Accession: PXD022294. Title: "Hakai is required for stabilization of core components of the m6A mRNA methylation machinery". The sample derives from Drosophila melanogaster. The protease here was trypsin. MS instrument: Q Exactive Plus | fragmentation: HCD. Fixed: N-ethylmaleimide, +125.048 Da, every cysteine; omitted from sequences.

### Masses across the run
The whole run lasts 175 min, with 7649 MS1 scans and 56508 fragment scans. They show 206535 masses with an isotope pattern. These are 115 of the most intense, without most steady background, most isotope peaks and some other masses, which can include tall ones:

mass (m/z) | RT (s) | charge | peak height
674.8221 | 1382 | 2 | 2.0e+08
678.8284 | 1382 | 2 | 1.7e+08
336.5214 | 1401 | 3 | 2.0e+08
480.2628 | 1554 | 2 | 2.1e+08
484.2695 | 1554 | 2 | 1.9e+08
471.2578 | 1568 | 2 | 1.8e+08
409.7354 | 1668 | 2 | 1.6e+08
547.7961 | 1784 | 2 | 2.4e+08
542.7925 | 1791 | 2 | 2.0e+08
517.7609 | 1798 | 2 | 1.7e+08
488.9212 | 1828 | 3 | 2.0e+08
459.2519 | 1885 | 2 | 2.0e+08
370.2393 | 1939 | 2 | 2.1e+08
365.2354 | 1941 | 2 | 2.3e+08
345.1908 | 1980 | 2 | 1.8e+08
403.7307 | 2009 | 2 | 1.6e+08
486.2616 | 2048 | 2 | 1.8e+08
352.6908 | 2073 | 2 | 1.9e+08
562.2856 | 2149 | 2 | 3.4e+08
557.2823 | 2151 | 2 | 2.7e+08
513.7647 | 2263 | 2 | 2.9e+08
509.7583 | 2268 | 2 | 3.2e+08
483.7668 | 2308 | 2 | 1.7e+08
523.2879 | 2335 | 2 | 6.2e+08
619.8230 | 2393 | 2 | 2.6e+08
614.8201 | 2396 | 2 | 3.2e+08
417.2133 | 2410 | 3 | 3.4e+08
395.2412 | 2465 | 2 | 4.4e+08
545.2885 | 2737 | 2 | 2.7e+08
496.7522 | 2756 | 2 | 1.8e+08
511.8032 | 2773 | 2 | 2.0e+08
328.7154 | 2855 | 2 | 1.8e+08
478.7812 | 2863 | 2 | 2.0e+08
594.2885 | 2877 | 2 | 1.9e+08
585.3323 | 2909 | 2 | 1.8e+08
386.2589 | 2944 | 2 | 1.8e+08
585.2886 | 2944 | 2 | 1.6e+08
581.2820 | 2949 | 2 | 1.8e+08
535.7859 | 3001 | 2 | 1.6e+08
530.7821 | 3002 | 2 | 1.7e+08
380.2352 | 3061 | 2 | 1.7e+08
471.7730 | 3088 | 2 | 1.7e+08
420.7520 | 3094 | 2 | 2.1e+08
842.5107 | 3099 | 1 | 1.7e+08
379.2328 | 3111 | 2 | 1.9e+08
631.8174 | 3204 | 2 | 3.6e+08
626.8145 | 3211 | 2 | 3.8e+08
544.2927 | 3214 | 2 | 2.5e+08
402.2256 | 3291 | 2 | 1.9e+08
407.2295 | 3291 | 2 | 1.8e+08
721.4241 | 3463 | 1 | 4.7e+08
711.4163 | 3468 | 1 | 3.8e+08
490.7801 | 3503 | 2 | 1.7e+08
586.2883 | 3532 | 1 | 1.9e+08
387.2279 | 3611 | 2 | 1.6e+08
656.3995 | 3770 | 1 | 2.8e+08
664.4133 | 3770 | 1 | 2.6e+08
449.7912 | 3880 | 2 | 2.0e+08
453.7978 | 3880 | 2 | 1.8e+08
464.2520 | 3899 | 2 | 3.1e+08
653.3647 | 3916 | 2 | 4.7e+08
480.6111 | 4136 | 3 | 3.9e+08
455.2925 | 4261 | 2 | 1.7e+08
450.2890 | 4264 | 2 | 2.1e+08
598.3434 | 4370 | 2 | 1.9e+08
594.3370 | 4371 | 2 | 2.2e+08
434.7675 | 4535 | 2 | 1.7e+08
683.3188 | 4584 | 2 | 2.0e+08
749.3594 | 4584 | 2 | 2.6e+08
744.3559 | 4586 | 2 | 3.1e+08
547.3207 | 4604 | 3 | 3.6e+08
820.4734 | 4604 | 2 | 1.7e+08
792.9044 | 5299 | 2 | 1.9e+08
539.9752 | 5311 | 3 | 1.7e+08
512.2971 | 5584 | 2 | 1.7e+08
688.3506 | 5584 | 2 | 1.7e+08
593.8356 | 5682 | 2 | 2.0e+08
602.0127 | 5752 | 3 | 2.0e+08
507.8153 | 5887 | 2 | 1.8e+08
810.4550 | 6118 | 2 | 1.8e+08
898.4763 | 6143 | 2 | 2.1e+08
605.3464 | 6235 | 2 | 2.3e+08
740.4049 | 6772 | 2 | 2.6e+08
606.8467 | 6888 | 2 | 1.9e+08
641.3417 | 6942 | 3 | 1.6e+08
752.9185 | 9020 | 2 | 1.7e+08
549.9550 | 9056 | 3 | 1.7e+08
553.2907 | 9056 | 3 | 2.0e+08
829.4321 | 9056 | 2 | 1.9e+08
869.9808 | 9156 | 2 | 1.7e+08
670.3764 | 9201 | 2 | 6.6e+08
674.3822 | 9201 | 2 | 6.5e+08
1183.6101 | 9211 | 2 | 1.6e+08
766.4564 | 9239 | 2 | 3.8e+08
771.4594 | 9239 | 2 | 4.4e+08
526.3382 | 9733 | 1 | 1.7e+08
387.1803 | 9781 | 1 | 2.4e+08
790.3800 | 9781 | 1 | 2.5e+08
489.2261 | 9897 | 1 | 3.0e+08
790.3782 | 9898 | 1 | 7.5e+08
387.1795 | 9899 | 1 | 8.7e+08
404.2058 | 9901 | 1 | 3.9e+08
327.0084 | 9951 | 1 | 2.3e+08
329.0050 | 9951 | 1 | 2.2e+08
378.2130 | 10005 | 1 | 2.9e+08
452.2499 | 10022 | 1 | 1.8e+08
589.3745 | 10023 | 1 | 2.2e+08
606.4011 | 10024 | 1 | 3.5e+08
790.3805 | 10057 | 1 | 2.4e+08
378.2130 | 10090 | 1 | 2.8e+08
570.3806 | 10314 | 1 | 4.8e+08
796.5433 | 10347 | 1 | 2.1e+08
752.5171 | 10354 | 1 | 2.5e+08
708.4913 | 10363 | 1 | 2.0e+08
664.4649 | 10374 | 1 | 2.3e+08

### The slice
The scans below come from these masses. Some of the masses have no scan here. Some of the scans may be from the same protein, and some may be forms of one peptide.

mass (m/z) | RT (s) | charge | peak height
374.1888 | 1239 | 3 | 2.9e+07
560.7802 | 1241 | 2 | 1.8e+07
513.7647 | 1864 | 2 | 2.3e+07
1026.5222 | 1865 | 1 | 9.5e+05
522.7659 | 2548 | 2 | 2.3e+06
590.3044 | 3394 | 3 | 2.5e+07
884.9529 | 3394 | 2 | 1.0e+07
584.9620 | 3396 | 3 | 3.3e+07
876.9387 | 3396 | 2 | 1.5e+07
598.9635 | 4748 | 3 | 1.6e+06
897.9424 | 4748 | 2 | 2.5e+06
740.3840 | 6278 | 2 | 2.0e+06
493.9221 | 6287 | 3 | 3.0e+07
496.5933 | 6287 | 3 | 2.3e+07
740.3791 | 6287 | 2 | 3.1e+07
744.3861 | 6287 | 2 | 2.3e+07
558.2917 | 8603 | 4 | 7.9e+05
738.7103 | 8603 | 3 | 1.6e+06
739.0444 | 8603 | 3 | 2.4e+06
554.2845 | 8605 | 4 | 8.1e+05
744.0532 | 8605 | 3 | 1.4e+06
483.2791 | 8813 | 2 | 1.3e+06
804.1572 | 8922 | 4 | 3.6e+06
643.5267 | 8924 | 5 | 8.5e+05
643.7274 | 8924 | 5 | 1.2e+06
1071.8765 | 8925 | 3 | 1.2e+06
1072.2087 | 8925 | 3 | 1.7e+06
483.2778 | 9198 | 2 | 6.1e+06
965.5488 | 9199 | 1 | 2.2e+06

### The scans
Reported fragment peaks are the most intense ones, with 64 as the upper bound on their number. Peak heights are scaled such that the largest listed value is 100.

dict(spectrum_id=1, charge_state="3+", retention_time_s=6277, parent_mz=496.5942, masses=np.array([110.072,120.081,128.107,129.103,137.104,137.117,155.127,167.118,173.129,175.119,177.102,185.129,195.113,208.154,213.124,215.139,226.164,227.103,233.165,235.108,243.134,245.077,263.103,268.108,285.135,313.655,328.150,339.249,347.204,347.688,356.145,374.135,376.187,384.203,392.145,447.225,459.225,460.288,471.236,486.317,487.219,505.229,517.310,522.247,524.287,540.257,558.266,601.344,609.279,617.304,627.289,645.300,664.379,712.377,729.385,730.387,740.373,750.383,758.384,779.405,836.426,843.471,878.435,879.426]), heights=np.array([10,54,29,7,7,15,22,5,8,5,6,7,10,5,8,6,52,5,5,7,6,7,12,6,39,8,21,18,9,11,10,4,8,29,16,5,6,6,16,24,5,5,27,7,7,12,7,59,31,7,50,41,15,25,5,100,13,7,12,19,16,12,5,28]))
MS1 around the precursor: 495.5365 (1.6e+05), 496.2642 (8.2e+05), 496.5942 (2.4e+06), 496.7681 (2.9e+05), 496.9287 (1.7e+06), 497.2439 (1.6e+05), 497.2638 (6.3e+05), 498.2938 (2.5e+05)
Peptide call: FHVSSSLEDFIAK[+8.0142]
Assignment confidence: 0.99
Competing matches: nothing close
Source protein: Lysine--tRNA ligase (LysRS, Q8SXM8)
Peak identities: 155.127 -> y1+, 226.164 -> y2+, 339.249 -> y3+, 486.317 -> y4+, 601.344 -> y5+, 730.387 -> y6+, 843.471 -> y7+, 285.135 -> b2+, 384.203 -> b3+, 471.236 -> b4+, 558.266 -> b5+, 645.300 -> b6+, 758.384 -> b7+, 137.117 -> y1-H2O+, 208.154 -> y2-H2O+, 712.377 -> y6-H2O+, 540.257 -> b5-H2O+, 627.289 -> b6-H2O+, 740.373 -> b7-H2O+, 617.304 -> a6+, 185.129 -> int. IA, 215.139 -> int. LE-CO, 235.108 -> int. DF-CO, 243.134 -> int. LE, 245.077 -> int. ED, 263.103 -> int. DF, 374.135 -> int. EDF-H2O, 376.187 -> int. DFI, 392.145 -> int. EDF, 447.225 -> int. DFIA, 505.229 -> int. LEDF, 110.072 -> H immonium, 120.081 -> F immonium

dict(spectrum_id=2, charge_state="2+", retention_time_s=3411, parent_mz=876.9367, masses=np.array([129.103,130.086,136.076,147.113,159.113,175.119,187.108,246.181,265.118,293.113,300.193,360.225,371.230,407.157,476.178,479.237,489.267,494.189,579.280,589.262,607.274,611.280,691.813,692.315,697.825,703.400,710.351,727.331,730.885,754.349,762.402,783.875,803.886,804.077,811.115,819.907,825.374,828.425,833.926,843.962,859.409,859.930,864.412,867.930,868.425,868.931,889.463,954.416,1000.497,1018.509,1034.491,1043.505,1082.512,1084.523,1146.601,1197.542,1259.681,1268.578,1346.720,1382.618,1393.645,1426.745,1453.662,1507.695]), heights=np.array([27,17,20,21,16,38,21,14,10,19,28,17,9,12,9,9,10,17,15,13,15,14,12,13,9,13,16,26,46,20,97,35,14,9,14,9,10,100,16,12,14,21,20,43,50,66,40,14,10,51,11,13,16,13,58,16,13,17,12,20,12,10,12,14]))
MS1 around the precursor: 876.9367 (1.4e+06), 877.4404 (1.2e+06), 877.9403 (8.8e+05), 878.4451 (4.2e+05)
Peptide call: YENSLKEGETLENVK
Assignment confidence: 0.99
Competing matches: nothing close
Source protein: Lysine--tRNA ligase (LysRS, Q8SXM8)
Peak identities: 147.113 -> y1+, 246.181 -> y2+, 360.225 -> y3+, 489.267 -> y4+, 703.400 -> y6+, 889.463 -> y8+, 1018.509 -> y9+, 1146.601 -> y10+, 1259.681 -> y11+, 1346.720 -> y12+, 730.885 -> y13++, 293.113 -> b2+, 407.157 -> b3+, 494.189 -> b4+, 607.274 -> b5+, 864.412 -> b7+, 1393.645 -> b12+, 1507.695 -> b13+, 754.349 -> b13++, 803.886 -> b14++, 129.103 -> y1-H2O+, 130.086 -> y1-NH3+, 1000.497 -> y9-H2O+, 476.178 -> b4-H2O+, 589.262 -> b5-H2O+, 265.118 -> a2+, 579.280 -> a5+, 867.930 -> parent-H2O++, 868.425 -> parent-NH3++, 371.230 -> int. LKE, 136.076 -> Y immonium, 868.931 -> parent-NH3++ isotope

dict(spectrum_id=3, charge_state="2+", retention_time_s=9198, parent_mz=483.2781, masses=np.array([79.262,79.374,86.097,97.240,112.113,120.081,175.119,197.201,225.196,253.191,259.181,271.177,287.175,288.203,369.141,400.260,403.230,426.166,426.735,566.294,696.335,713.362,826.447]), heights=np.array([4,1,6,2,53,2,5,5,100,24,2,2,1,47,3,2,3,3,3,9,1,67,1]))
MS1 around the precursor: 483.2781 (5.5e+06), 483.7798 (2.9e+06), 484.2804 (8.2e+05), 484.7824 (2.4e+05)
Peptide call: [+26.0157]-LIFYDLR
Assignment confidence: 0.85
Competing matches: nothing close
Source protein: Lysine--tRNA ligase (LysRS, Q8SXM8)
Peak identities: 175.119 -> y1+, 288.203 -> y2+, 403.230 -> y3+, 566.294 -> y4+, 713.362 -> y5+, 826.447 -> y6+, 253.191 -> b2+, 400.260 -> b3+, 271.177 -> y2-NH3+, 696.335 -> y5-NH3+, 112.113 -> a1+, 225.196 -> a2+, 426.166 -> int. FYD, 86.097 -> L/I immonium, 120.081 -> F immonium

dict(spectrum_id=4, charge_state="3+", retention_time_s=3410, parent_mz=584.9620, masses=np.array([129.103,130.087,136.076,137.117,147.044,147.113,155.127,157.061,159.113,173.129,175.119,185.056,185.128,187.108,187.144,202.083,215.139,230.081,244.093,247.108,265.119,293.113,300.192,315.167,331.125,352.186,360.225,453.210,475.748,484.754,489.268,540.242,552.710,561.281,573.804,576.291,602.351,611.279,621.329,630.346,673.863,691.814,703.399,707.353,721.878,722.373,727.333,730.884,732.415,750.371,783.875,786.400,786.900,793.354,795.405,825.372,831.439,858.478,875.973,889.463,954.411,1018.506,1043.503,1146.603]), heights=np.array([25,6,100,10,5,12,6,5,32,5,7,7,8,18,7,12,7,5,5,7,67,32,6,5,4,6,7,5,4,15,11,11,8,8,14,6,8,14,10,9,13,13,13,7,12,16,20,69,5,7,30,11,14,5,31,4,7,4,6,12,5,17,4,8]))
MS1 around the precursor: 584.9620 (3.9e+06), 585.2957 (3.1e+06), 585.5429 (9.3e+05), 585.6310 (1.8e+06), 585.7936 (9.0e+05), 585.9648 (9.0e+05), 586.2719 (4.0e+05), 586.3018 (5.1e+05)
The same neutral mass as scan 2, at another charge and at about the same time. Recurring here: that scan's y1+, y3+, y4+, y6+, y8+, y9+, y10+ and y13++.
Peptide call: YENSLKEGETLENVK
Assignment confidence: 0.99
Competing matches: nothing close
Source protein: Lysine--tRNA ligase (LysRS, Q8SXM8)
Peak identities: 147.113 -> y1+, 360.225 -> y3+, 489.268 -> y4+, 602.351 -> y5+, 703.399 -> y6+, 889.463 -> y8+, 1018.506 -> y9+, 1146.603 -> y10+, 573.804 -> y10++, 630.346 -> y11++, 673.863 -> y12++, 730.884 -> y13++, 795.405 -> y14++, 293.113 -> b2+, 129.103 -> y1-H2O+, 130.087 -> y1-NH3+, 721.878 -> y13-H2O++, 722.373 -> y13-NH3++, 786.400 -> y14-H2O++, 265.119 -> a2+, 187.144 -> int. TL-CO, 202.083 -> int. NS, 215.139 -> int. TL, 244.093 -> int. EN, 315.167 -> int. NSL, 331.125 -> int. ENS, 136.076 -> Y immonium, 786.900 -> y14-H2O++ isotope

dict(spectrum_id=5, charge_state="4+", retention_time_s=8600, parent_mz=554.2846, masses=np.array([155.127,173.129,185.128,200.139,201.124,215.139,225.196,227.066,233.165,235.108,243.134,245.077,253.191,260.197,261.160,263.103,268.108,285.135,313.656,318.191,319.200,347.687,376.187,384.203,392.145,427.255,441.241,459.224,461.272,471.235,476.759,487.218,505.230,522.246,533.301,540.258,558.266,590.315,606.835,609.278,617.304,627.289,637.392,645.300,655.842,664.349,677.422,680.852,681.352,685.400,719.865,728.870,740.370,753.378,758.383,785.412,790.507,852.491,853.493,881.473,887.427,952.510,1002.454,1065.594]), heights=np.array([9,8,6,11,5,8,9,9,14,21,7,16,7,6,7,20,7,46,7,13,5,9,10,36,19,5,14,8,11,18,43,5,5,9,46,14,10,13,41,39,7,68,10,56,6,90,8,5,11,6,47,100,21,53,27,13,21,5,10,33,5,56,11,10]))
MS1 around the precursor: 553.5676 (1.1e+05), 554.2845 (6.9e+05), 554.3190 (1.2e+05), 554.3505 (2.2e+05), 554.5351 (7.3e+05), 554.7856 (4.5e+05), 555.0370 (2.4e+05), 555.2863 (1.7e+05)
Against scan 1, the neutral mass is about 726.35 Da heavier. Shared peaks include scan 1's b2+, b3+, b4+, b5+, b6+ and b7+. Shifted by that mass: scan 1's y1+ to 881.473 (y7+ here), y2+ to 952.510 (y8+ here), y3+ to 1065.594 (y9+ here).
Peptide call: FHVSSSLEDFIAKYENSLK
Assignment confidence: 0.99
Competing matches: nothing close
Source protein: Lysine--tRNA ligase (LysRS, Q8SXM8)
Peak identities: 260.197 -> y2+, 461.272 -> y4+, 590.315 -> y5+, 753.378 -> y6+, 881.473 -> y7+, 441.241 -> y7++, 952.510 -> y8+, 476.759 -> y8++, 1065.594 -> y9+, 533.301 -> y9++, 606.835 -> y10++, 664.349 -> y11++, 728.870 -> y12++, 785.412 -> y13++, 285.135 -> b2+, 384.203 -> b3+, 471.235 -> b4+, 558.266 -> b5+, 645.300 -> b6+, 758.383 -> b7+, 887.427 -> b8+, 1002.454 -> b9+, 655.842 -> y11-NH3++, 719.865 -> y12-H2O++, 540.258 -> b5-H2O+, 627.289 -> b6-H2O+, 740.370 -> b7-H2O+, 617.304 -> a6+, 173.129 -> int. SL-CO, 185.128 -> int. IA, 200.139 -> int. AK, 201.124 -> int. SL, 215.139 -> int. LE-CO, 227.066 -> int. ED-H2O, 233.165 -> int. FI-CO, 235.108 -> int. DF-CO, 243.134 -> int. LE, 245.077 -> int. ED, 261.160 -> int. FI, 263.103 -> int. DF, 376.187 -> int. DFI, 392.145 -> int. EDF, 505.230 -> int. LEDF

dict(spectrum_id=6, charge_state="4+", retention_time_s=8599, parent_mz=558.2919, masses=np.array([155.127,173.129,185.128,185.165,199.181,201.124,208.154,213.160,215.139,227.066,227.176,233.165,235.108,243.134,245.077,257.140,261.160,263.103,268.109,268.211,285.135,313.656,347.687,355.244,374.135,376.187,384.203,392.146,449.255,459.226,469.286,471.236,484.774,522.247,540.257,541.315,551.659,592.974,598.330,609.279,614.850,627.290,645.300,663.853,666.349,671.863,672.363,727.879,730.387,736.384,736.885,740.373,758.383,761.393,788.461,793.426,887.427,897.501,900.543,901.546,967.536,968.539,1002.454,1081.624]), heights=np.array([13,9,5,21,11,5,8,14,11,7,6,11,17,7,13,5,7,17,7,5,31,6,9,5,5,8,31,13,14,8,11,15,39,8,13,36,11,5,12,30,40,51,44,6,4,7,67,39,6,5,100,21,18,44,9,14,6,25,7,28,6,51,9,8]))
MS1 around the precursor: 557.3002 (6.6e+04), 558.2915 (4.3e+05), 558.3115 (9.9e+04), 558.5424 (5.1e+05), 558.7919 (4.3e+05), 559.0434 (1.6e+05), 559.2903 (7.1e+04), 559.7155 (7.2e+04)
Relative to scan 5, the neutral mass is about 16.03 Da heavier. Shared peaks include scan 5's b2+, b3+, b4+, b6+, b7+, b8+ and b9+. Moved by the same mass, divided by the ion's charge: scan 5's y7+ to 897.501, y7++ to 449.255, y8+ to 968.539, y8++ to 484.774, y9+ to 1081.624.
Peptide call: FHVSSSLEDFIAK[+8.0142]YENSLK[+8.0142]
Assignment confidence: 0.99
Competing matches: nothing close
Source protein: Lysine--tRNA ligase (LysRS, Q8SXM8)
Peak identities: 155.127 -> y1+, 268.211 -> y2+, 355.244 -> y3+, 469.286 -> y4+, 598.330 -> y5+, 761.393 -> y6+, 897.501 -> y7+, 449.255 -> y7++, 968.539 -> y8+, 484.774 -> y8++, 1081.624 -> y9+, 541.315 -> y9++, 614.850 -> y10++, 672.363 -> y11++, 736.885 -> y12++, 793.426 -> y13++, 285.135 -> b2+, 384.203 -> b3+, 471.236 -> b4+, 645.300 -> b6+, 758.383 -> b7+, 887.427 -> b8+, 1002.454 -> b9+, 663.853 -> y11-NH3++, 727.879 -> y12-H2O++, 540.257 -> b5-H2O+, 627.290 -> b6-H2O+, 740.373 -> b7-H2O+, 257.140 -> a2+, 730.387 -> a7+, 173.129 -> int. SL-CO, 185.128 -> int. IA, 201.124 -> int. SL, 208.154 -> int. AK[+8.0142], 215.139 -> int. LE-CO, 227.066 -> int. ED-H2O, 233.165 -> int. FI-CO, 235.108 -> int. DF-CO, 243.134 -> int. LE, 245.077 -> int. ED, 261.160 -> int. FI, 263.103 -> int. DF, 374.135 -> int. EDF-H2O, 376.187 -> int. DFI, 392.146 -> int. EDF

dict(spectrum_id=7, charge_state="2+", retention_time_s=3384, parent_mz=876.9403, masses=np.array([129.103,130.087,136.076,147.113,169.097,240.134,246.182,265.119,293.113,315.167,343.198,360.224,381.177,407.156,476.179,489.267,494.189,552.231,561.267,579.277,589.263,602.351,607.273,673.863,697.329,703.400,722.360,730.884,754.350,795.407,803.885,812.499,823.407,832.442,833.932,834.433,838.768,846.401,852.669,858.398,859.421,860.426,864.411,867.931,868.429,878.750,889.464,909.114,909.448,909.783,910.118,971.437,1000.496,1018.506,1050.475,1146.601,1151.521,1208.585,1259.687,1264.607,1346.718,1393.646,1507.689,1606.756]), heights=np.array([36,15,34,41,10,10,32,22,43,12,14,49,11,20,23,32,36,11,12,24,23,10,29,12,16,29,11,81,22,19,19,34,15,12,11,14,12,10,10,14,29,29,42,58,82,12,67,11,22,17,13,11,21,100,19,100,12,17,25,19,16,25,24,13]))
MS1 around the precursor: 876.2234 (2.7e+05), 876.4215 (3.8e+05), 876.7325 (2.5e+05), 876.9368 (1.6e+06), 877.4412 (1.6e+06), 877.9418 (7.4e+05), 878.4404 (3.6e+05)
The same neutral mass as scan 4, at another charge and at about the same time. Shared peaks include that scan's y5+, y6+, y8+, y9+, y10+, y12++, y13++ and y14++.
Peptide call: YENSLKEGETLENVK
Assignment confidence: 0.99
Competing matches: nothing close
Source protein: Lysine--tRNA ligase (LysRS, Q8SXM8)
Peak identities: 147.113 -> y1+, 246.182 -> y2+, 360.224 -> y3+, 489.267 -> y4+, 602.351 -> y5+, 703.400 -> y6+, 832.442 -> y7+, 889.464 -> y8+, 1018.506 -> y9+, 1146.601 -> y10+, 1259.687 -> y11+, 1346.718 -> y12+, 673.863 -> y12++, 730.884 -> y13++, 795.407 -> y14++, 293.113 -> b2+, 407.156 -> b3+, 494.189 -> b4+, 607.273 -> b5+, 864.411 -> b7+, 1050.475 -> b9+, 1151.521 -> b10+, 1264.607 -> b11+, 1393.646 -> b12+, 697.329 -> b12++, 1507.689 -> b13+, 754.350 -> b13++, 1606.756 -> b14+, 803.885 -> b14++, 129.103 -> y1-H2O+, 130.087 -> y1-NH3+, 343.198 -> y3-NH3+, 1000.496 -> y9-H2O+, 476.179 -> b4-H2O+, 589.263 -> b5-H2O+, 846.401 -> b7-H2O+, 265.119 -> a2+, 579.277 -> a5+, 867.931 -> parent-H2O++, 868.429 -> parent-NH3++, 315.167 -> int. NSL, 136.076 -> Y immonium

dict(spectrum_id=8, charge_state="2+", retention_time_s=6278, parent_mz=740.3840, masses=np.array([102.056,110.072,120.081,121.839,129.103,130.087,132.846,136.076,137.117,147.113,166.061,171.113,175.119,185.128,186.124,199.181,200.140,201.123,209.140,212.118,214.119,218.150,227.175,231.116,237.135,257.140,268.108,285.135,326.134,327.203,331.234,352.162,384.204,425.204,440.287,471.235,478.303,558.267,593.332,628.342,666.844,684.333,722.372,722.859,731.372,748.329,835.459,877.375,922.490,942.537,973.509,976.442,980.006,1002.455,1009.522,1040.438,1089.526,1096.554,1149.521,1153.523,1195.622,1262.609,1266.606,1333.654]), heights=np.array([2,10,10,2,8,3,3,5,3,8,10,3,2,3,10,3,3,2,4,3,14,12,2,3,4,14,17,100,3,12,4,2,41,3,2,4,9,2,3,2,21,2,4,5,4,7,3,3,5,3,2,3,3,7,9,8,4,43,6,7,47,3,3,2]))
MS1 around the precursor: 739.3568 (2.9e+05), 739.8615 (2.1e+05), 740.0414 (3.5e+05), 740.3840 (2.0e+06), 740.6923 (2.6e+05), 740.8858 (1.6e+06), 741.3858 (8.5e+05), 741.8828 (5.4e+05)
Against scan 1, this peptide measures about 8.01 Da lighter. The peaks in common include scan 1's b2+, b3+, b4+ and b5+. Moved by the same mass: that scan's y2+ to 218.150, y3+ to 331.234, y4+ to 478.303, y5+ to 593.332, y6+ to 722.372.
Peptide call: FHVSSSLEDFIAK
Assignment confidence: 0.90
Competing matches: nothing close
Source protein: Lysine--tRNA ligase (LysRS, Q8SXM8)
Peak identities: 147.113 -> y1+, 218.150 -> y2+, 331.234 -> y3+, 478.303 -> y4+, 593.332 -> y5+, 722.372 -> y6+, 835.459 -> y7+, 922.490 -> y8+, 1009.522 -> y9+, 1096.554 -> y10+, 1195.622 -> y11+, 666.844 -> y12++, 285.135 -> b2+, 384.204 -> b3+, 471.235 -> b4+, 558.267 -> b5+, 1002.455 -> b9+, 1149.521 -> b10+, 1262.609 -> b11+, 1333.654 -> b12+, 129.103 -> y1-H2O+, 130.087 -> y1-NH3+, 200.140 -> y2-H2O+, 201.123 -> y2-NH3+, 257.140 -> a2+, 731.372 -> parent-H2O++, 185.128 -> int. IA, 209.140 -> int. HV-CO, 237.135 -> int. HV, 102.056 -> E immonium, 110.072 -> H immonium, 120.081 -> F immonium

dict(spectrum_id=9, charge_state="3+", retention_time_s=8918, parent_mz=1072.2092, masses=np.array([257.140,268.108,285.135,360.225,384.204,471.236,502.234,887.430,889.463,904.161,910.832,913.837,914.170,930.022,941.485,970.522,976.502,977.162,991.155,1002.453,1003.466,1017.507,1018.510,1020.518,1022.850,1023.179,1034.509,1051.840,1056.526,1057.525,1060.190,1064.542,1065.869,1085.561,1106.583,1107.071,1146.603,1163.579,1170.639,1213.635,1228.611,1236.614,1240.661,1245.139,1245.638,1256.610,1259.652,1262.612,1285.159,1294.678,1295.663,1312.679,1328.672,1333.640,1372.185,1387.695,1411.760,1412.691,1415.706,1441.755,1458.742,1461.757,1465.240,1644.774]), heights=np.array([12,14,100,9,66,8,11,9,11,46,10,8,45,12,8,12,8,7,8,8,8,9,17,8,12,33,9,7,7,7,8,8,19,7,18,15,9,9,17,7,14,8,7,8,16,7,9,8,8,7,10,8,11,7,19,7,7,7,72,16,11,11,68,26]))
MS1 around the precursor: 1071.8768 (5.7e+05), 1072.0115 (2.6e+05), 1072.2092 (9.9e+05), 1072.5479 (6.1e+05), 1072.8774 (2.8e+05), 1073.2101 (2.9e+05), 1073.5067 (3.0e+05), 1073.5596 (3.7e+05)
Peptide call: FHVSSSLEDFIAKYENSLKEGETLENVK selected as M+1
Assignment confidence: 0.99
Competing matches: nothing close
Source protein: Lysine--tRNA ligase (LysRS, Q8SXM8)
Peak identities: 360.225 -> y3+, 889.463 -> y8+, 1018.510 -> y9+, 1146.603 -> y10+, 976.502 -> y17++, 1106.583 -> y19++, 1228.611 -> y21++, 1285.159 -> y22++, 1328.672 -> y23++, 1372.185 -> y24++, 1415.706 -> y25++, 1465.240 -> y26++, 977.162 -> y26+++, 1022.850 -> y27+++, 285.135 -> b2+, 384.204 -> b3+, 471.236 -> b4+, 887.430 -> b8+, 1002.453 -> b9+, 1262.612 -> b11+, 1333.640 -> b12+, 1034.509 -> b18++, 257.140 -> a2+, 1065.869 -> parent-H2O+++, 1023.179 -> y27+++ isotope

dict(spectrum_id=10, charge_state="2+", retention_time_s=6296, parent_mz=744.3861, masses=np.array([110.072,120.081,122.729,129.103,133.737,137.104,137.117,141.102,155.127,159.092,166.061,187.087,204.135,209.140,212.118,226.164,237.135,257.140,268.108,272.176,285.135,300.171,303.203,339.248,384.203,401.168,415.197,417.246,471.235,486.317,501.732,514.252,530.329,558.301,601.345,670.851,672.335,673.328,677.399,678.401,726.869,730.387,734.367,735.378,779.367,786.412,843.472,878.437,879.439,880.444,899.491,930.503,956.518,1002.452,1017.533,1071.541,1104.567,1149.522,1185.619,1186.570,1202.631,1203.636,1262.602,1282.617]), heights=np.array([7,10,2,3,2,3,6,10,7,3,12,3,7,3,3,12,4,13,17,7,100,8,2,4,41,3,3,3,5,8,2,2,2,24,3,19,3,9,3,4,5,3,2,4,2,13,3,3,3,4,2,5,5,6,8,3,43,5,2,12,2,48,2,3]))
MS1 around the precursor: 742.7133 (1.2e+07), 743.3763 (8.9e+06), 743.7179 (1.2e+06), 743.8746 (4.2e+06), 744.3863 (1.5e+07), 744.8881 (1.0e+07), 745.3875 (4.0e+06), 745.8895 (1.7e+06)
Same neutral mass as scan 1, at another charge and at about the same time. The peaks in common include that scan's b4+, y1+, y2+, y3+, y4+, y5+, y6+ and y7+.
Peptide call: FHVSSSLEDFIAK[+8.0142]
Assignment confidence: 0.99
Competing matches: nothing close
Source protein: Lysine--tRNA ligase (LysRS, Q8SXM8)
Peak identities: 155.127 -> y1+, 226.164 -> y2+, 339.248 -> y3+, 486.317 -> y4+, 601.345 -> y5+, 730.387 -> y6+, 843.472 -> y7+, 930.503 -> y8+, 1017.533 -> y9+, 1104.567 -> y10+, 1203.636 -> y11+, 670.851 -> y12++, 285.135 -> b2+, 384.203 -> b3+, 471.235 -> b4+, 1002.452 -> b9+, 501.732 -> b9++, 1149.522 -> b10+, 1262.602 -> b11+, 137.117 -> y1-H2O+, 209.140 -> y2-NH3+, 1185.619 -> y11-H2O+, 257.140 -> a2+, 735.378 -> parent-H2O++, 237.135 -> int. HV, 110.072 -> H immonium, 120.081 -> F immonium

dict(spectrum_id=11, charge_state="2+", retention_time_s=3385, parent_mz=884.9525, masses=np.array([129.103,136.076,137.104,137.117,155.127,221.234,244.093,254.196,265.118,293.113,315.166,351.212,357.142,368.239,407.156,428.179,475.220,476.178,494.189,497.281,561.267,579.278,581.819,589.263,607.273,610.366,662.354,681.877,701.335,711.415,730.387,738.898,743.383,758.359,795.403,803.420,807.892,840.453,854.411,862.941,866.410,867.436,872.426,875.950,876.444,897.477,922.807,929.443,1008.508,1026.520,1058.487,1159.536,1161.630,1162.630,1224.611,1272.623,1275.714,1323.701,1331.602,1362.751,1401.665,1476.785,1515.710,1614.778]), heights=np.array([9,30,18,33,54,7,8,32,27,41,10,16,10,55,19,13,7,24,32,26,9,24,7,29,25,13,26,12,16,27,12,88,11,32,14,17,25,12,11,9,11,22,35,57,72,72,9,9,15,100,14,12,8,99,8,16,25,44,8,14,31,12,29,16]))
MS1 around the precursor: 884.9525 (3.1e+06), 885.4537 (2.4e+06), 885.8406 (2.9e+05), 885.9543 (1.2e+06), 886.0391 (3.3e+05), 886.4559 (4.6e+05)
Against scan 7, this peptide measures about 16.02 Da heavier. Shared peaks include scan 7's b2+, b3+, b4+ and b5+. Moved by the same mass, divided by the ion's charge: scan 7's y10+ to 1162.630, y11+ to 1275.714, y12+ to 1362.751, y12++ to 681.877, y13++ to 738.898.
Peptide call: YENSLK[+8.0142]EGETLENVK[+8.0142]
Assignment confidence: 0.99
Competing matches: nothing close
Source protein: Lysine--tRNA ligase (LysRS, Q8SXM8)
Peak identities: 155.127 -> y1+, 254.196 -> y2+, 368.239 -> y3+, 497.281 -> y4+, 610.366 -> y5+, 711.415 -> y6+, 840.453 -> y7+, 897.477 -> y8+, 1026.520 -> y9+, 1162.630 -> y10+, 581.819 -> y10++, 1275.714 -> y11+, 1362.751 -> y12+, 681.877 -> y12++, 1476.785 -> y13+, 738.898 -> y13++, 803.420 -> y14++, 293.113 -> b2+, 407.156 -> b3+, 494.189 -> b4+, 607.273 -> b5+, 743.383 -> b6+, 872.426 -> b7+, 929.443 -> b8+, 1058.487 -> b9+, 1159.536 -> b10+, 1272.623 -> b11+, 1401.665 -> b12+, 701.335 -> b12++, 1515.710 -> b13+, 758.359 -> b13++, 1614.778 -> b14+, 807.892 -> b14++, 137.117 -> y1-H2O+, 351.212 -> y3-NH3+, 1008.508 -> y9-H2O+, 730.387 -> y13-NH3++, 476.178 -> b4-H2O+, 589.263 -> b5-H2O+, 854.411 -> b7-H2O+, 265.118 -> a2+, 579.278 -> a5+, 875.950 -> parent-H2O++, 876.444 -> parent-NH3++, 244.093 -> int. EN, 315.166 -> int. NSL, 136.076 -> Y immonium

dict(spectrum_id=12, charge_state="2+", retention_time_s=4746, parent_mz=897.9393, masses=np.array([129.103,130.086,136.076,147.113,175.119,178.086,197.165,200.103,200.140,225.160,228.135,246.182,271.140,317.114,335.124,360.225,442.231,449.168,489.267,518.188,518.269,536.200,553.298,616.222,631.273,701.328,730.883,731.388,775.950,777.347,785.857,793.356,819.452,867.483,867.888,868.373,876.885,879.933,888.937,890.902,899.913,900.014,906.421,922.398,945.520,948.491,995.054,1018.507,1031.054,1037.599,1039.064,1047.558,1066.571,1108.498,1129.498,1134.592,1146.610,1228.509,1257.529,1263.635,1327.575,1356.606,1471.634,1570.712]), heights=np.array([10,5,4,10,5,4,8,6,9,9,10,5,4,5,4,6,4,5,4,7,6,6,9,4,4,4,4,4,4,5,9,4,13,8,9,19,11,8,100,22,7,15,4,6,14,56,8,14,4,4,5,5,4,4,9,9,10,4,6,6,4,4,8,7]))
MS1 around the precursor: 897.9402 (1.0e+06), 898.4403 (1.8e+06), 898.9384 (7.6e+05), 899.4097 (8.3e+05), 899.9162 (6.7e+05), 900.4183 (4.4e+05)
Against scan 7, the neutral mass is about 42.00 Da heavier. Shared peaks include that scan's y1+, y2+, y3+, y4+, y9+, y10+ and y13++. Moved by the same mass: scan 7's b4+ to 536.200, b7+ to 906.421.
Peptide call: [+42.0106]-YENSLKEGETLENVK
Assignment confidence: 0.85
Competing matches: nothing close
Source protein: Lysine--tRNA ligase (LysRS, Q8SXM8)
Peak identities: 147.113 -> y1+, 246.182 -> y2+, 360.225 -> y3+, 489.267 -> y4+, 1018.507 -> y9+, 1146.610 -> y10+, 730.883 -> y13++, 335.124 -> b2+, 449.168 -> b3+, 536.200 -> b4+, 906.421 -> b7+, 129.103 -> y1-H2O+, 130.086 -> y1-NH3+, 317.114 -> b2-H2O+, 518.188 -> b4-H2O+, 631.273 -> b5-H2O+, 178.086 -> a1+, 888.937 -> parent-H2O++, 136.076 -> Y immonium, 731.388 -> y13++ isotope

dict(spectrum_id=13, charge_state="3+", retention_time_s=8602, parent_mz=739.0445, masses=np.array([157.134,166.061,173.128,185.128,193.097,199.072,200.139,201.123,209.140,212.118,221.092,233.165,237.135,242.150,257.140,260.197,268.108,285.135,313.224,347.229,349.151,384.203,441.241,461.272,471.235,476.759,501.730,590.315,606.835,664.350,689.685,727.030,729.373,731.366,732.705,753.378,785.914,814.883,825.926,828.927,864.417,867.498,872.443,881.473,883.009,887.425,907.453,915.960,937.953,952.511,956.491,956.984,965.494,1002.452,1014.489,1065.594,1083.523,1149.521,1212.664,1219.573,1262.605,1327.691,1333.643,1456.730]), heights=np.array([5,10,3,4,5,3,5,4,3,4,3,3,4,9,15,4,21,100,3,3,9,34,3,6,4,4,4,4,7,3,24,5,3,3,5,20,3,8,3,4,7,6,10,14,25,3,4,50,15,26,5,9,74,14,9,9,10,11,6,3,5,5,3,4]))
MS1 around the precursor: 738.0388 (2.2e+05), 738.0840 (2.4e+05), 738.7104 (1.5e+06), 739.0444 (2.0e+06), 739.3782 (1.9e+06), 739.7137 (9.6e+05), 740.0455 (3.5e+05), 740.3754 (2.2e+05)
Peptide call: FHVSSSLEDFIAKYENSLK selected as M+1
Assignment confidence: 0.99
Competing matches: nothing close
Source protein: Lysine--tRNA ligase (LysRS, Q8SXM8)
Peak identities: 260.197 -> y2+, 347.229 -> y3+, 461.272 -> y4+, 590.315 -> y5+, 753.378 -> y6+, 881.473 -> y7+, 441.241 -> y7++, 952.511 -> y8+, 476.759 -> y8++, 1065.594 -> y9+, 1212.664 -> y10+, 606.835 -> y10++, 1327.691 -> y11+, 664.350 -> y11++, 1456.730 -> y12+, 828.927 -> y14++, 872.443 -> y15++, 915.960 -> y16++, 965.494 -> y17++, 689.685 -> y18+++, 285.135 -> b2+, 384.203 -> b3+, 471.235 -> b4+, 887.425 -> b8+, 1002.452 -> b9+, 501.730 -> b9++, 1149.521 -> b10+, 1262.605 -> b11+, 1333.643 -> b12+, 731.366 -> b13++, 907.453 -> y16-NH3++, 956.491 -> y17-H2O++, 956.984 -> y17-NH3++, 257.140 -> a2+, 732.705 -> parent-H2O+++, 157.134 -> int. IA-CO, 173.128 -> int. SL-CO, 185.128 -> int. IA, 200.139 -> int. AK, 201.123 -> int. SL, 209.140 -> int. HV-CO, 237.135 -> int. HV, 313.224 -> int. IAK

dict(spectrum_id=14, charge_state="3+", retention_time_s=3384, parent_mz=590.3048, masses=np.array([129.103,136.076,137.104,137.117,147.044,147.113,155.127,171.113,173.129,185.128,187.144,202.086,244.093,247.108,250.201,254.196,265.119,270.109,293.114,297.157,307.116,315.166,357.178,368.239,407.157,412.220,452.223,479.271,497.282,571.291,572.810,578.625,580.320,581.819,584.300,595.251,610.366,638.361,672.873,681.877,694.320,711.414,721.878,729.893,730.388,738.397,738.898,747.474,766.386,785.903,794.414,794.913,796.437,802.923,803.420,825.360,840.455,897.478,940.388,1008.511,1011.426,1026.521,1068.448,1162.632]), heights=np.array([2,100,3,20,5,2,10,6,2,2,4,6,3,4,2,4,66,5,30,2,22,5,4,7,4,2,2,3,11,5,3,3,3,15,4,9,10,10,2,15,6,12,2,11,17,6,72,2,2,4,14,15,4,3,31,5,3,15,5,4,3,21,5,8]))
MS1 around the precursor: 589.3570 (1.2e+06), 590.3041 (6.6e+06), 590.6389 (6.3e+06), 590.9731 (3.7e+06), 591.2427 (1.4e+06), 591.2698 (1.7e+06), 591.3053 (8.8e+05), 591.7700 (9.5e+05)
The same neutral mass as scan 11, at another charge and at about the same time. The peaks in common include that scan's y7+, y8+, y9+, y10+, y10++, y12++, y13++ and y14++.
Peptide call: YENSLK[+8.0142]EGETLENVK[+8.0142]
Assignment confidence: 0.99
Competing matches: nothing close
Source protein: Lysine--tRNA ligase (LysRS, Q8SXM8)
Peak identities: 155.127 -> y1+, 254.196 -> y2+, 368.239 -> y3+, 497.282 -> y4+, 610.366 -> y5+, 711.414 -> y6+, 840.455 -> y7+, 897.478 -> y8+, 1026.521 -> y9+, 1162.632 -> y10+, 581.819 -> y10++, 638.361 -> y11++, 681.877 -> y12++, 738.898 -> y13++, 803.420 -> y14++, 293.114 -> b2+, 407.157 -> b3+, 137.117 -> y1-H2O+, 479.271 -> y4-H2O+, 412.220 -> y7-NH3++, 1008.511 -> y9-H2O+, 572.810 -> y10-H2O++, 672.873 -> y12-H2O++, 729.893 -> y13-H2O++, 730.388 -> y13-NH3++, 794.414 -> y14-H2O++, 794.913 -> y14-NH3++, 265.119 -> a2+, 584.300 -> parent-H2O+++, 244.093 -> int. EN, 250.201 -> int. LK[+8.0142], 297.157 -> int. NSL-H2O, 315.166 -> int. NSL, 357.178 -> int. LEN, 452.223 -> int. K[+8.0142]EGE, 136.076 -> Y immonium

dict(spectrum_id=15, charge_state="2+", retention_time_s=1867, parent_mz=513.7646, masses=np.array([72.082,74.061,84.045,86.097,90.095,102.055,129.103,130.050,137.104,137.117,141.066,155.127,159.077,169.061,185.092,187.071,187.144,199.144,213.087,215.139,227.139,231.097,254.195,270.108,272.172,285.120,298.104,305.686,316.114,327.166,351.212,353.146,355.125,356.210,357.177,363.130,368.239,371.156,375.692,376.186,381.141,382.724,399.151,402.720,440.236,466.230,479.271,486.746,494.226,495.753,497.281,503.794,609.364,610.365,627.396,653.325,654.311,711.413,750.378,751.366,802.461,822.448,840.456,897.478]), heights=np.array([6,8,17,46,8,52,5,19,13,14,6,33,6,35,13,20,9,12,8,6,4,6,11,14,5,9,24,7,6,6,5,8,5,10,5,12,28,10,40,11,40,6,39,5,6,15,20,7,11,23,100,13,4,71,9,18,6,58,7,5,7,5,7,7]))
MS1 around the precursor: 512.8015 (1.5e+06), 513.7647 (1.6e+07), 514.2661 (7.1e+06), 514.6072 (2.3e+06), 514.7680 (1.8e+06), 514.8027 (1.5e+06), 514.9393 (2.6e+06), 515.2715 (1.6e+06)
Compared with scan 11, this peptide measures about 742.38 Da lighter. Recurring here: that scan's y1+, y2+, y3+, y4+, y5+, y6+, y7+ and y8+. Moved by the same mass: scan 11's b8+ to 187.071 (b2+ here), b9+ to 316.114 (b3+ here).
Peptide call: EGETLENVK[+8.0142]
Assignment confidence: 0.99
Competing matches: nothing close
Source protein: Lysine--tRNA ligase (LysRS, Q8SXM8)
Peak identities: 155.127 -> y1+, 254.195 -> y2+, 368.239 -> y3+, 497.281 -> y4+, 610.365 -> y5+, 305.686 -> y5++, 711.413 -> y6+, 356.210 -> y6++, 840.456 -> y7+, 897.478 -> y8+, 187.071 -> b2+, 316.114 -> b3+, 137.117 -> y1-H2O+, 351.212 -> y3-NH3+, 479.271 -> y4-H2O+, 822.448 -> y7-H2O+, 440.236 -> y8-H2O++, 169.061 -> b2-H2O+, 298.104 -> b3-H2O+, 399.151 -> b4-H2O+, 102.055 -> a1+, 159.077 -> a2+, 187.144 -> int. TL-CO, 213.087 -> int. ET-H2O, 215.139 -> int. TL, 231.097 -> int. ET, 357.177 -> int. LEN, 72.082 -> V immonium, 74.061 -> T immonium, 84.045 -> E-H2O immonium, 86.097 -> L/I immonium

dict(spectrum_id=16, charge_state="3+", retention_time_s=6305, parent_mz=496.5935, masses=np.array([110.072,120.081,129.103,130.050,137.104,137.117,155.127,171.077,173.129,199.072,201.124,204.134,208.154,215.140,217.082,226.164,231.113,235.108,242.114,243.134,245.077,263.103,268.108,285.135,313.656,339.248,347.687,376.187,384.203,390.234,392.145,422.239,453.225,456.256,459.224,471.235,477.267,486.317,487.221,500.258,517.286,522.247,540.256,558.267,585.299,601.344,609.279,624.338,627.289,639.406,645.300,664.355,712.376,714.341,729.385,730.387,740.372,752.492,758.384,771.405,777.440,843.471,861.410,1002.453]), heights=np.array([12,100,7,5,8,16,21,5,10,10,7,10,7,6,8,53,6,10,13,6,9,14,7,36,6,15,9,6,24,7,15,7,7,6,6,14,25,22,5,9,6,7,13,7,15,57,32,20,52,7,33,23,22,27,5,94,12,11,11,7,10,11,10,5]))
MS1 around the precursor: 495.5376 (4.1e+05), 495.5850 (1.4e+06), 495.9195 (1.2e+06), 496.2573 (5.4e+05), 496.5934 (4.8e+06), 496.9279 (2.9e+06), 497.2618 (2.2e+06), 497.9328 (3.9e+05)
The same neutral mass as scan 10, in a different charge state and at about the same time. The peaks in common include that scan's b9+, y1+, y2+, y3+, y4+, y5+, y6+ and y7+.
Peptide call: FHVSSSLEDFIAK[+8.0142]
Assignment confidence: 0.99
Competing matches: nothing close
Source protein: Lysine--tRNA ligase (LysRS, Q8SXM8)
Peak identities: 155.127 -> y1+, 226.164 -> y2+, 339.248 -> y3+, 486.317 -> y4+, 601.344 -> y5+, 730.387 -> y6+, 843.471 -> y7+, 422.239 -> y7++, 285.135 -> b2+, 384.203 -> b3+, 471.235 -> b4+, 558.267 -> b5+, 645.300 -> b6+, 758.384 -> b7+, 1002.453 -> b9+, 137.117 -> y1-H2O+, 208.154 -> y2-H2O+, 712.376 -> y6-H2O+, 453.225 -> b4-H2O+, 540.256 -> b5-H2O+, 627.289 -> b6-H2O+, 740.372 -> b7-H2O+, 173.129 -> int. SL-CO, 201.124 -> int. SL, 215.140 -> int. LE-CO, 217.082 -> int. ED-CO, 235.108 -> int. DF-CO, 243.134 -> int. LE, 245.077 -> int. ED, 263.103 -> int. DF, 376.187 -> int. DFI, 392.145 -> int. EDF, 110.072 -> H immonium, 120.081 -> F immonium

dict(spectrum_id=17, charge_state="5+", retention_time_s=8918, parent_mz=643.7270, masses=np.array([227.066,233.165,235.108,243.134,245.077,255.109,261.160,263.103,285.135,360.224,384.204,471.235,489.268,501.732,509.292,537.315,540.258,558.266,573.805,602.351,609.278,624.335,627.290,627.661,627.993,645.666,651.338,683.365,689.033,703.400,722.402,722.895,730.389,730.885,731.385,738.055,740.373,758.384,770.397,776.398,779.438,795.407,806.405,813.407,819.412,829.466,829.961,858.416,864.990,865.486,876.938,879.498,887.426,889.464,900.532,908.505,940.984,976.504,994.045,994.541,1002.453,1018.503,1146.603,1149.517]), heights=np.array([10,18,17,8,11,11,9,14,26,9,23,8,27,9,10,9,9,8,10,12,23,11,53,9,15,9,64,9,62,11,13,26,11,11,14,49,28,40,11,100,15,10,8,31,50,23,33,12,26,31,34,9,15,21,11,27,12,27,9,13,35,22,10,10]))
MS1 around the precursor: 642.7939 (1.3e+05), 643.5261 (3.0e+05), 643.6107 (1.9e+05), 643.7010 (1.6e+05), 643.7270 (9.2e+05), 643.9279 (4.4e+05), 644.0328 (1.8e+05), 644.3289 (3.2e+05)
Peptide call: FHVSSSLEDFIAKYENSLKEGETLENVK selected as M+1
Assignment confidence: 0.99
Competing matches: nothing close
Source protein: Lysine--tRNA ligase (LysRS, Q8SXM8)
Peak identities: 360.224 -> y3+, 489.268 -> y4+, 602.351 -> y5+, 703.400 -> y6+, 889.464 -> y8+, 1018.503 -> y9+, 1146.603 -> y10+, 573.805 -> y10++, 730.885 -> y13++, 795.407 -> y14++, 876.938 -> y15++, 940.984 -> y16++, 627.661 -> y16+++, 976.504 -> y17++, 651.338 -> y17+++, 689.033 -> y18+++, 738.055 -> y19+++, 776.398 -> y20+++, 819.412 -> y21+++, 285.135 -> b2+, 384.204 -> b3+, 471.235 -> b4+, 558.266 -> b5+, 758.384 -> b7+, 887.426 -> b8+, 1002.453 -> b9+, 501.732 -> b9++, 1149.517 -> b10+, 540.258 -> b5-H2O+, 627.290 -> b6-H2O+, 740.373 -> b7-H2O+, 730.389 -> a7+, 227.066 -> int. ED-H2O, 233.165 -> int. FI-CO, 235.108 -> int. DF-CO, 243.134 -> int. LE, 245.077 -> int. ED, 261.160 -> int. FI, 263.103 -> int. DF, 627.993 -> y16+++ isotope, 731.385 -> y13++ isotope

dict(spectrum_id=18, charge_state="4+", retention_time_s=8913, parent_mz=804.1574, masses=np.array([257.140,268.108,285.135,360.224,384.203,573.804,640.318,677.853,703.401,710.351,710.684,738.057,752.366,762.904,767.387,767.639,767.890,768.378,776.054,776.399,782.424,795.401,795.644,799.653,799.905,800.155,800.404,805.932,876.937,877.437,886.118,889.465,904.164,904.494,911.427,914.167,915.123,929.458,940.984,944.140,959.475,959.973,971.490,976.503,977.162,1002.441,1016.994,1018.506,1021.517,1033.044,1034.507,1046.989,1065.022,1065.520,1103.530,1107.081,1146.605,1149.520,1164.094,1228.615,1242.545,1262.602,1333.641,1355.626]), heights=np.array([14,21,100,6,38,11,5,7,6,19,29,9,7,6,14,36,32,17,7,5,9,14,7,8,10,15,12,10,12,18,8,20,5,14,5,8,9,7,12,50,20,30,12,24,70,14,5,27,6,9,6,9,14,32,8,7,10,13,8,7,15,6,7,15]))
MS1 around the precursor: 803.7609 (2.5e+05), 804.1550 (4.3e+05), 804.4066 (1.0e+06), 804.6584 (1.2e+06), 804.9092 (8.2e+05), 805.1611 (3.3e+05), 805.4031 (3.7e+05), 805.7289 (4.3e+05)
Against scan 5, this peptide measures about 999.49 Da heavier. The peaks in common include that scan's b2+ and b3+. Shifted by that mass, divided by the ion's charge: that scan's y7++ to 940.984 (y16++ here), y8++ to 976.503 (y17++ here), y9++ to 1033.044 (y18++ here), y11++ to 1164.094 (y20++ here), y12++ to 1228.615 (y21++ here).
Peptide call: FHVSSSLEDFIAKYENSLKEGETLENVK
Assignment confidence: 0.99
Competing matches: nothing close
Source protein: Lysine--tRNA ligase (LysRS, Q8SXM8)
Peak identities: 360.224 -> y3+, 703.401 -> y6+, 889.465 -> y8+, 1018.506 -> y9+, 1146.605 -> y10+, 573.804 -> y10++, 795.401 -> y14++, 876.937 -> y15++, 940.984 -> y16++, 976.503 -> y17++, 1033.044 -> y18++, 738.057 -> y19+++, 1164.094 -> y20++, 776.399 -> y20+++, 1228.615 -> y21++, 886.118 -> y23+++, 915.123 -> y24+++, 944.140 -> y25+++, 977.162 -> y26+++, 767.387 -> y27++++, 285.135 -> b2+, 384.203 -> b3+, 1149.520 -> b10+, 1262.602 -> b11+, 1333.641 -> b12+, 1034.507 -> b18++, 257.140 -> a2+, 799.653 -> parent-H2O++++, 799.905 -> parent-NH3++++, 767.639 -> y27++++ isotope, 767.890 -> y27++++ 2nd isotope, 800.155 -> parent-NH3++++ isotope, 800.404 -> parent-NH3++++ 2nd isotope, 877.437 -> y15++ isotope

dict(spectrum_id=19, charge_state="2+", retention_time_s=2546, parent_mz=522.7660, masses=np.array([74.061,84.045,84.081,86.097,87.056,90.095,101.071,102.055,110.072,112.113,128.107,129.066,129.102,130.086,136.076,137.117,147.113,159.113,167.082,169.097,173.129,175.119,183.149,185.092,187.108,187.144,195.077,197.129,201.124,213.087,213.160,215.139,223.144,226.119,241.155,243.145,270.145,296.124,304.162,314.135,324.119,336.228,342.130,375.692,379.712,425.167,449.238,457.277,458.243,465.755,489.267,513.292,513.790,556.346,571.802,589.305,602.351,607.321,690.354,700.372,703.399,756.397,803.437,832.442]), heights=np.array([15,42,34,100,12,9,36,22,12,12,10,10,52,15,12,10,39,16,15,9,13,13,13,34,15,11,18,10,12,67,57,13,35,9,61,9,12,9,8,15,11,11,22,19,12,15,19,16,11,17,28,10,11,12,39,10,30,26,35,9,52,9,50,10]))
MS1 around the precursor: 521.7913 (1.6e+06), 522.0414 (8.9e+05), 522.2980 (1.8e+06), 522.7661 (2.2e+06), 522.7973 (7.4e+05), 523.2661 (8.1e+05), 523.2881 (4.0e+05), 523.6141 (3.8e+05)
Peptide call: [+26.0157]-EGETLENVK
Assignment confidence: 0.50
Competing matches: nothing close
Source protein: Lysine--tRNA ligase (LysRS, Q8SXM8), if the peptide is right
Peak identities: 147.113 -> y1+, 489.267 -> y4+, 602.351 -> y5+, 703.399 -> y6+, 832.442 -> y7+, 213.087 -> b2+, 342.130 -> b3+, 129.102 -> y1-H2O+, 130.086 -> y1-NH3+, 195.077 -> b2-H2O+, 324.119 -> b3-H2O+, 425.167 -> b4-H2O+, 185.092 -> a2+, 314.135 -> a3+, 74.061 -> T immonium, 84.045 -> E-H2O immonium, 84.081 -> K-NH3 immonium, 86.097 -> L/I immonium, 87.056 -> N immonium, 102.055 -> E immonium

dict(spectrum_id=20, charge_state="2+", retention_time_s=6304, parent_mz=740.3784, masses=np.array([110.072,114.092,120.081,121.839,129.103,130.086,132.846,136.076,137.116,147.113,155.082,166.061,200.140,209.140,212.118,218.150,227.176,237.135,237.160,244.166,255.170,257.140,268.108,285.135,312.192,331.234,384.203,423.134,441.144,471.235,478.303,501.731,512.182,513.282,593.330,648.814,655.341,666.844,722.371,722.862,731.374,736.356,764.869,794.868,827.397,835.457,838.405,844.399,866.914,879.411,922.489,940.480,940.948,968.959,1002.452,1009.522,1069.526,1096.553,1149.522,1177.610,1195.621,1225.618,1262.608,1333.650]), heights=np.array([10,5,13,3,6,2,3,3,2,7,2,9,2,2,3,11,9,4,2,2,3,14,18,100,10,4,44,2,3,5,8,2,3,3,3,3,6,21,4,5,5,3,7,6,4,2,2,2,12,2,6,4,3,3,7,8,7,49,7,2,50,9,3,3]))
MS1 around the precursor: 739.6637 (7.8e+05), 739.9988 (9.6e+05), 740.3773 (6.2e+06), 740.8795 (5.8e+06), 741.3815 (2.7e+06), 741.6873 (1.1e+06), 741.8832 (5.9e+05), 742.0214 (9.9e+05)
Same precursor as scan 8 and at about the same time. Shared peaks include scan 8's y5+, y6+, y7+, y8+, y9+, y10+, y11+ and y12++.
Peptide call: FHVSSSLEDFIAK
Assignment confidence: 0.99
Competing matches: nothing close
Source protein: Lysine--tRNA ligase (LysRS, Q8SXM8)
Peak identities: 147.113 -> y1+, 218.150 -> y2+, 331.234 -> y3+, 478.303 -> y4+, 593.330 -> y5+, 722.371 -> y6+, 835.457 -> y7+, 922.489 -> y8+, 1009.522 -> y9+, 1096.553 -> y10+, 1195.621 -> y11+, 666.844 -> y12++, 285.135 -> b2+, 384.203 -> b3+, 471.235 -> b4+, 1002.452 -> b9+, 501.731 -> b9++, 1149.522 -> b10+, 1262.608 -> b11+, 1333.650 -> b12+, 129.103 -> y1-H2O+, 130.086 -> y1-NH3+, 200.140 -> y2-H2O+, 1177.610 -> y11-H2O+, 257.140 -> a2+, 731.374 -> parent-H2O++, 209.140 -> int. HV-CO, 237.135 -> int. HV, 110.072 -> H immonium, 120.081 -> F immonium

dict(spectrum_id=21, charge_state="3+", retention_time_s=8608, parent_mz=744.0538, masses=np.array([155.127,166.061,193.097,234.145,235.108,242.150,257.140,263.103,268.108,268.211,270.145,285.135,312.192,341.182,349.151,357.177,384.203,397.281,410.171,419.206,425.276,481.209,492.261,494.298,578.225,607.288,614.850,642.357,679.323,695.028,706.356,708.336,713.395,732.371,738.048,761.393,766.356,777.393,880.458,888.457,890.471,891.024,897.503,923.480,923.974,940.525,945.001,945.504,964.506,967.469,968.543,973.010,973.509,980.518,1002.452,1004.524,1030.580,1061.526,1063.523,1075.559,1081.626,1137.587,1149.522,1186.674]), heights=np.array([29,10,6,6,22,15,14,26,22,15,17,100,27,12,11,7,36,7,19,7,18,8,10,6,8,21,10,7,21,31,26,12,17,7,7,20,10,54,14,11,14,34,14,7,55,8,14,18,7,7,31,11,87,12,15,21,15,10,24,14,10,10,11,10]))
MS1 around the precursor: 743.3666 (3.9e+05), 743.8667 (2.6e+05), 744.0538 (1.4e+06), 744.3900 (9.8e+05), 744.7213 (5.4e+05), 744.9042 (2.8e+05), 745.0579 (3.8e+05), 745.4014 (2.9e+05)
The same neutral mass as scan 6, at another charge and at about the same time. Shared peaks include scan 6's b9+, y1+, y2+, y6+, y7+, y8+, y9+ and y10++.
Peptide call: FHVSSSLEDFIAK[+8.0142]YENSLK[+8.0142]
Assignment confidence: 0.99
Competing matches: nothing close
Source protein: Lysine--tRNA ligase (LysRS, Q8SXM8)
Peak identities: 155.127 -> y1+, 268.211 -> y2+, 761.393 -> y6+, 897.503 -> y7+, 968.543 -> y8+, 1081.626 -> y9+, 614.850 -> y10++, 880.458 -> y15++, 923.974 -> y16++, 973.509 -> y17++, 695.028 -> y18+++, 285.135 -> b2+, 384.203 -> b3+, 1002.452 -> b9+, 1149.522 -> b10+, 964.506 -> y17-H2O++, 257.140 -> a2+, 738.048 -> parent-H2O+++, 235.108 -> int. DF-CO, 263.103 -> int. DF

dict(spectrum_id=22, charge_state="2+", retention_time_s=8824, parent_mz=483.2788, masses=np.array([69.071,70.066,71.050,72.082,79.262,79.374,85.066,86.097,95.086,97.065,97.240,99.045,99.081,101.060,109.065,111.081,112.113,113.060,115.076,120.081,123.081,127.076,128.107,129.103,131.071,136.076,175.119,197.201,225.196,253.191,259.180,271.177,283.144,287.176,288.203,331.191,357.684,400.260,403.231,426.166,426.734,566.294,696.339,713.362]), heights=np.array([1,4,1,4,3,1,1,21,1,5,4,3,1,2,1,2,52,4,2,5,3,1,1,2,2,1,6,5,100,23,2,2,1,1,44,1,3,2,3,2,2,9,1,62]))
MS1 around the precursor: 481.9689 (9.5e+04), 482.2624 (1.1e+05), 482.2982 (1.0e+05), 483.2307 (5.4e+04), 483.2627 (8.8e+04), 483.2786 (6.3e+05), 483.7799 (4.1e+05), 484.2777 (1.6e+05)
Same precursor as scan 3, but 6 min earlier. Recurring here: that scan's b2+, b3+, y1+, y2+, y3+, y4+ and y5+.
Peptide call: [+26.0157]-LIFYDLR
Assignment confidence: 0.80
Competing matches: nothing close
Source protein: Lysine--tRNA ligase (LysRS, Q8SXM8), if the peptide is right
Peak identities: 175.119 -> y1+, 288.203 -> y2+, 403.231 -> y3+, 566.294 -> y4+, 713.362 -> y5+, 253.191 -> b2+, 400.260 -> b3+, 271.177 -> y2-NH3+, 696.339 -> y5-NH3+, 112.113 -> a1+, 225.196 -> a2+, 426.166 -> int. FYD, 86.097 -> L/I immonium, 120.081 -> F immonium, 136.076 -> Y immonium

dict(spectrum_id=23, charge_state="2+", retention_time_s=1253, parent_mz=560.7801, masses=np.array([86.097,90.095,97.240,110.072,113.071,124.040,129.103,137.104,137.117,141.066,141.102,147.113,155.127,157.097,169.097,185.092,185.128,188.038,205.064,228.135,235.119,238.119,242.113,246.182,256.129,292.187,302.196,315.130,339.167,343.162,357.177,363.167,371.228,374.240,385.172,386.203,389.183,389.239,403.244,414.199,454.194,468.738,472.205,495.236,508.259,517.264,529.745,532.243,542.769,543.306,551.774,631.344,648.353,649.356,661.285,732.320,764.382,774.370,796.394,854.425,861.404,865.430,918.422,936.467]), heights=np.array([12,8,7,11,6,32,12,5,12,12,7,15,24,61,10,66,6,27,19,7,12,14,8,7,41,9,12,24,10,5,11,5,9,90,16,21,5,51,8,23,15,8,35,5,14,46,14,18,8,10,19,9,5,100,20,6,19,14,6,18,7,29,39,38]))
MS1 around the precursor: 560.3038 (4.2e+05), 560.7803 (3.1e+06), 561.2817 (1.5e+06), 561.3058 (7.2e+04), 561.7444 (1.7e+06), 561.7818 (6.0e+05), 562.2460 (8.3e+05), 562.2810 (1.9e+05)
Peptide call: SPATDPYPHK[+8.0142]
Assignment confidence: 0.99
Competing matches: nothing close
Source protein: Lysine--tRNA ligase (LysRS, Q8SXM8)
Peak identities: 155.127 -> y1+, 292.187 -> y2+, 389.239 -> y3+, 649.356 -> y5+, 764.382 -> y6+, 865.430 -> y7+, 936.467 -> y8+, 468.738 -> y8++, 517.264 -> y9++, 185.092 -> b2+, 256.129 -> b3+, 357.177 -> b4+, 472.205 -> b5+, 732.320 -> b7+, 137.117 -> y1-H2O+, 371.228 -> y3-H2O+, 508.259 -> y9-H2O++, 238.119 -> b3-H2O+, 339.167 -> b4-H2O+, 454.194 -> b5-H2O+, 157.097 -> a2+, 228.135 -> a3+, 551.774 -> parent-H2O++, 141.102 -> int. PA-CO, 169.097 -> int. PA, 235.119 -> int. PH, 385.172 -> int. PATD, 495.236 -> int. PYPH, 110.072 -> H immonium

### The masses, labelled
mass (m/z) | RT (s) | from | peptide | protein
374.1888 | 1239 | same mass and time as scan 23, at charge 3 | SPATDPYPHK[+8.0142] | LysRS
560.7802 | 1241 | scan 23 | SPATDPYPHK[+8.0142] | LysRS
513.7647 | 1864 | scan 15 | EGETLENVK[+8.0142] | LysRS
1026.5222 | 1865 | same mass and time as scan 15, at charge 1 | EGETLENVK[+8.0142] | LysRS
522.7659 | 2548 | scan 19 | [+26.0157]-EGETLENVK (only a guess) | LysRS, if the peptide is right
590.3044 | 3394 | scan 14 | YENSLK[+8.0142]EGETLENVK[+8.0142] | LysRS
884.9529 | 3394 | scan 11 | YENSLK[+8.0142]EGETLENVK[+8.0142] | LysRS
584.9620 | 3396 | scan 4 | YENSLKEGETLENVK | LysRS
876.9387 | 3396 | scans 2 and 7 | YENSLKEGETLENVK | LysRS
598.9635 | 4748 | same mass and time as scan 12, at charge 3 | [+42.0106]-YENSLKEGETLENVK | LysRS
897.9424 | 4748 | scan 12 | [+42.0106]-YENSLKEGETLENVK | LysRS
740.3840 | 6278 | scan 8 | FHVSSSLEDFIAK | LysRS
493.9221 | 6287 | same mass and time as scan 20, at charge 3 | FHVSSSLEDFIAK | LysRS
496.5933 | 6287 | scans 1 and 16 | FHVSSSLEDFIAK[+8.0142] | LysRS
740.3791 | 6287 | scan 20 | FHVSSSLEDFIAK | LysRS
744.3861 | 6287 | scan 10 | FHVSSSLEDFIAK[+8.0142] | LysRS
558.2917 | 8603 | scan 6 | FHVSSSLEDFIAK[+8.0142]YENSLK[+8.0142] | LysRS
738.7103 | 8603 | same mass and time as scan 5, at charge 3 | FHVSSSLEDFIAKYENSLK | LysRS
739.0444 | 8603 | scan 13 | FHVSSSLEDFIAKYENSLK selected as M+1 | LysRS
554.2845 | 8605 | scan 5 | FHVSSSLEDFIAKYENSLK | LysRS
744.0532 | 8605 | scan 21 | FHVSSSLEDFIAK[+8.0142]YENSLK[+8.0142] | LysRS
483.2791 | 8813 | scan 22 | [+26.0157]-LIFYDLR (uncertain) | LysRS, if the peptide is right
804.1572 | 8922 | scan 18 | FHVSSSLEDFIAKYENSLKEGETLENVK | LysRS
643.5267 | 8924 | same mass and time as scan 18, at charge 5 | FHVSSSLEDFIAKYENSLKEGETLENVK | LysRS
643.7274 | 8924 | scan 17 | FHVSSSLEDFIAKYENSLKEGETLENVK selected as M+1 | LysRS
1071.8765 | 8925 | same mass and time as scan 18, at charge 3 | FHVSSSLEDFIAKYENSLKEGETLENVK | LysRS
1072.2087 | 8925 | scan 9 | FHVSSSLEDFIAKYENSLKEGETLENVK selected as M+1 | LysRS
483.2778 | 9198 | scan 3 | [+26.0157]-LIFYDLR | LysRS
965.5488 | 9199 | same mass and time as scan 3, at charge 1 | [+26.0157]-LIFYDLR | LysRS

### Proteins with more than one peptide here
- Scans 1, 2, 3, 4, 5, 6, 7, 8, 9, 10, 11, 12, 13, 14, 15, 16, 17, 18, 20, 21 and 23: 7 peptides of Lysine--tRNA ligase (LysRS, Q8SXM8). These scans cover residues 71-108 and 125-131 of its 574 residues. Scans 19 and 22 may belong here too.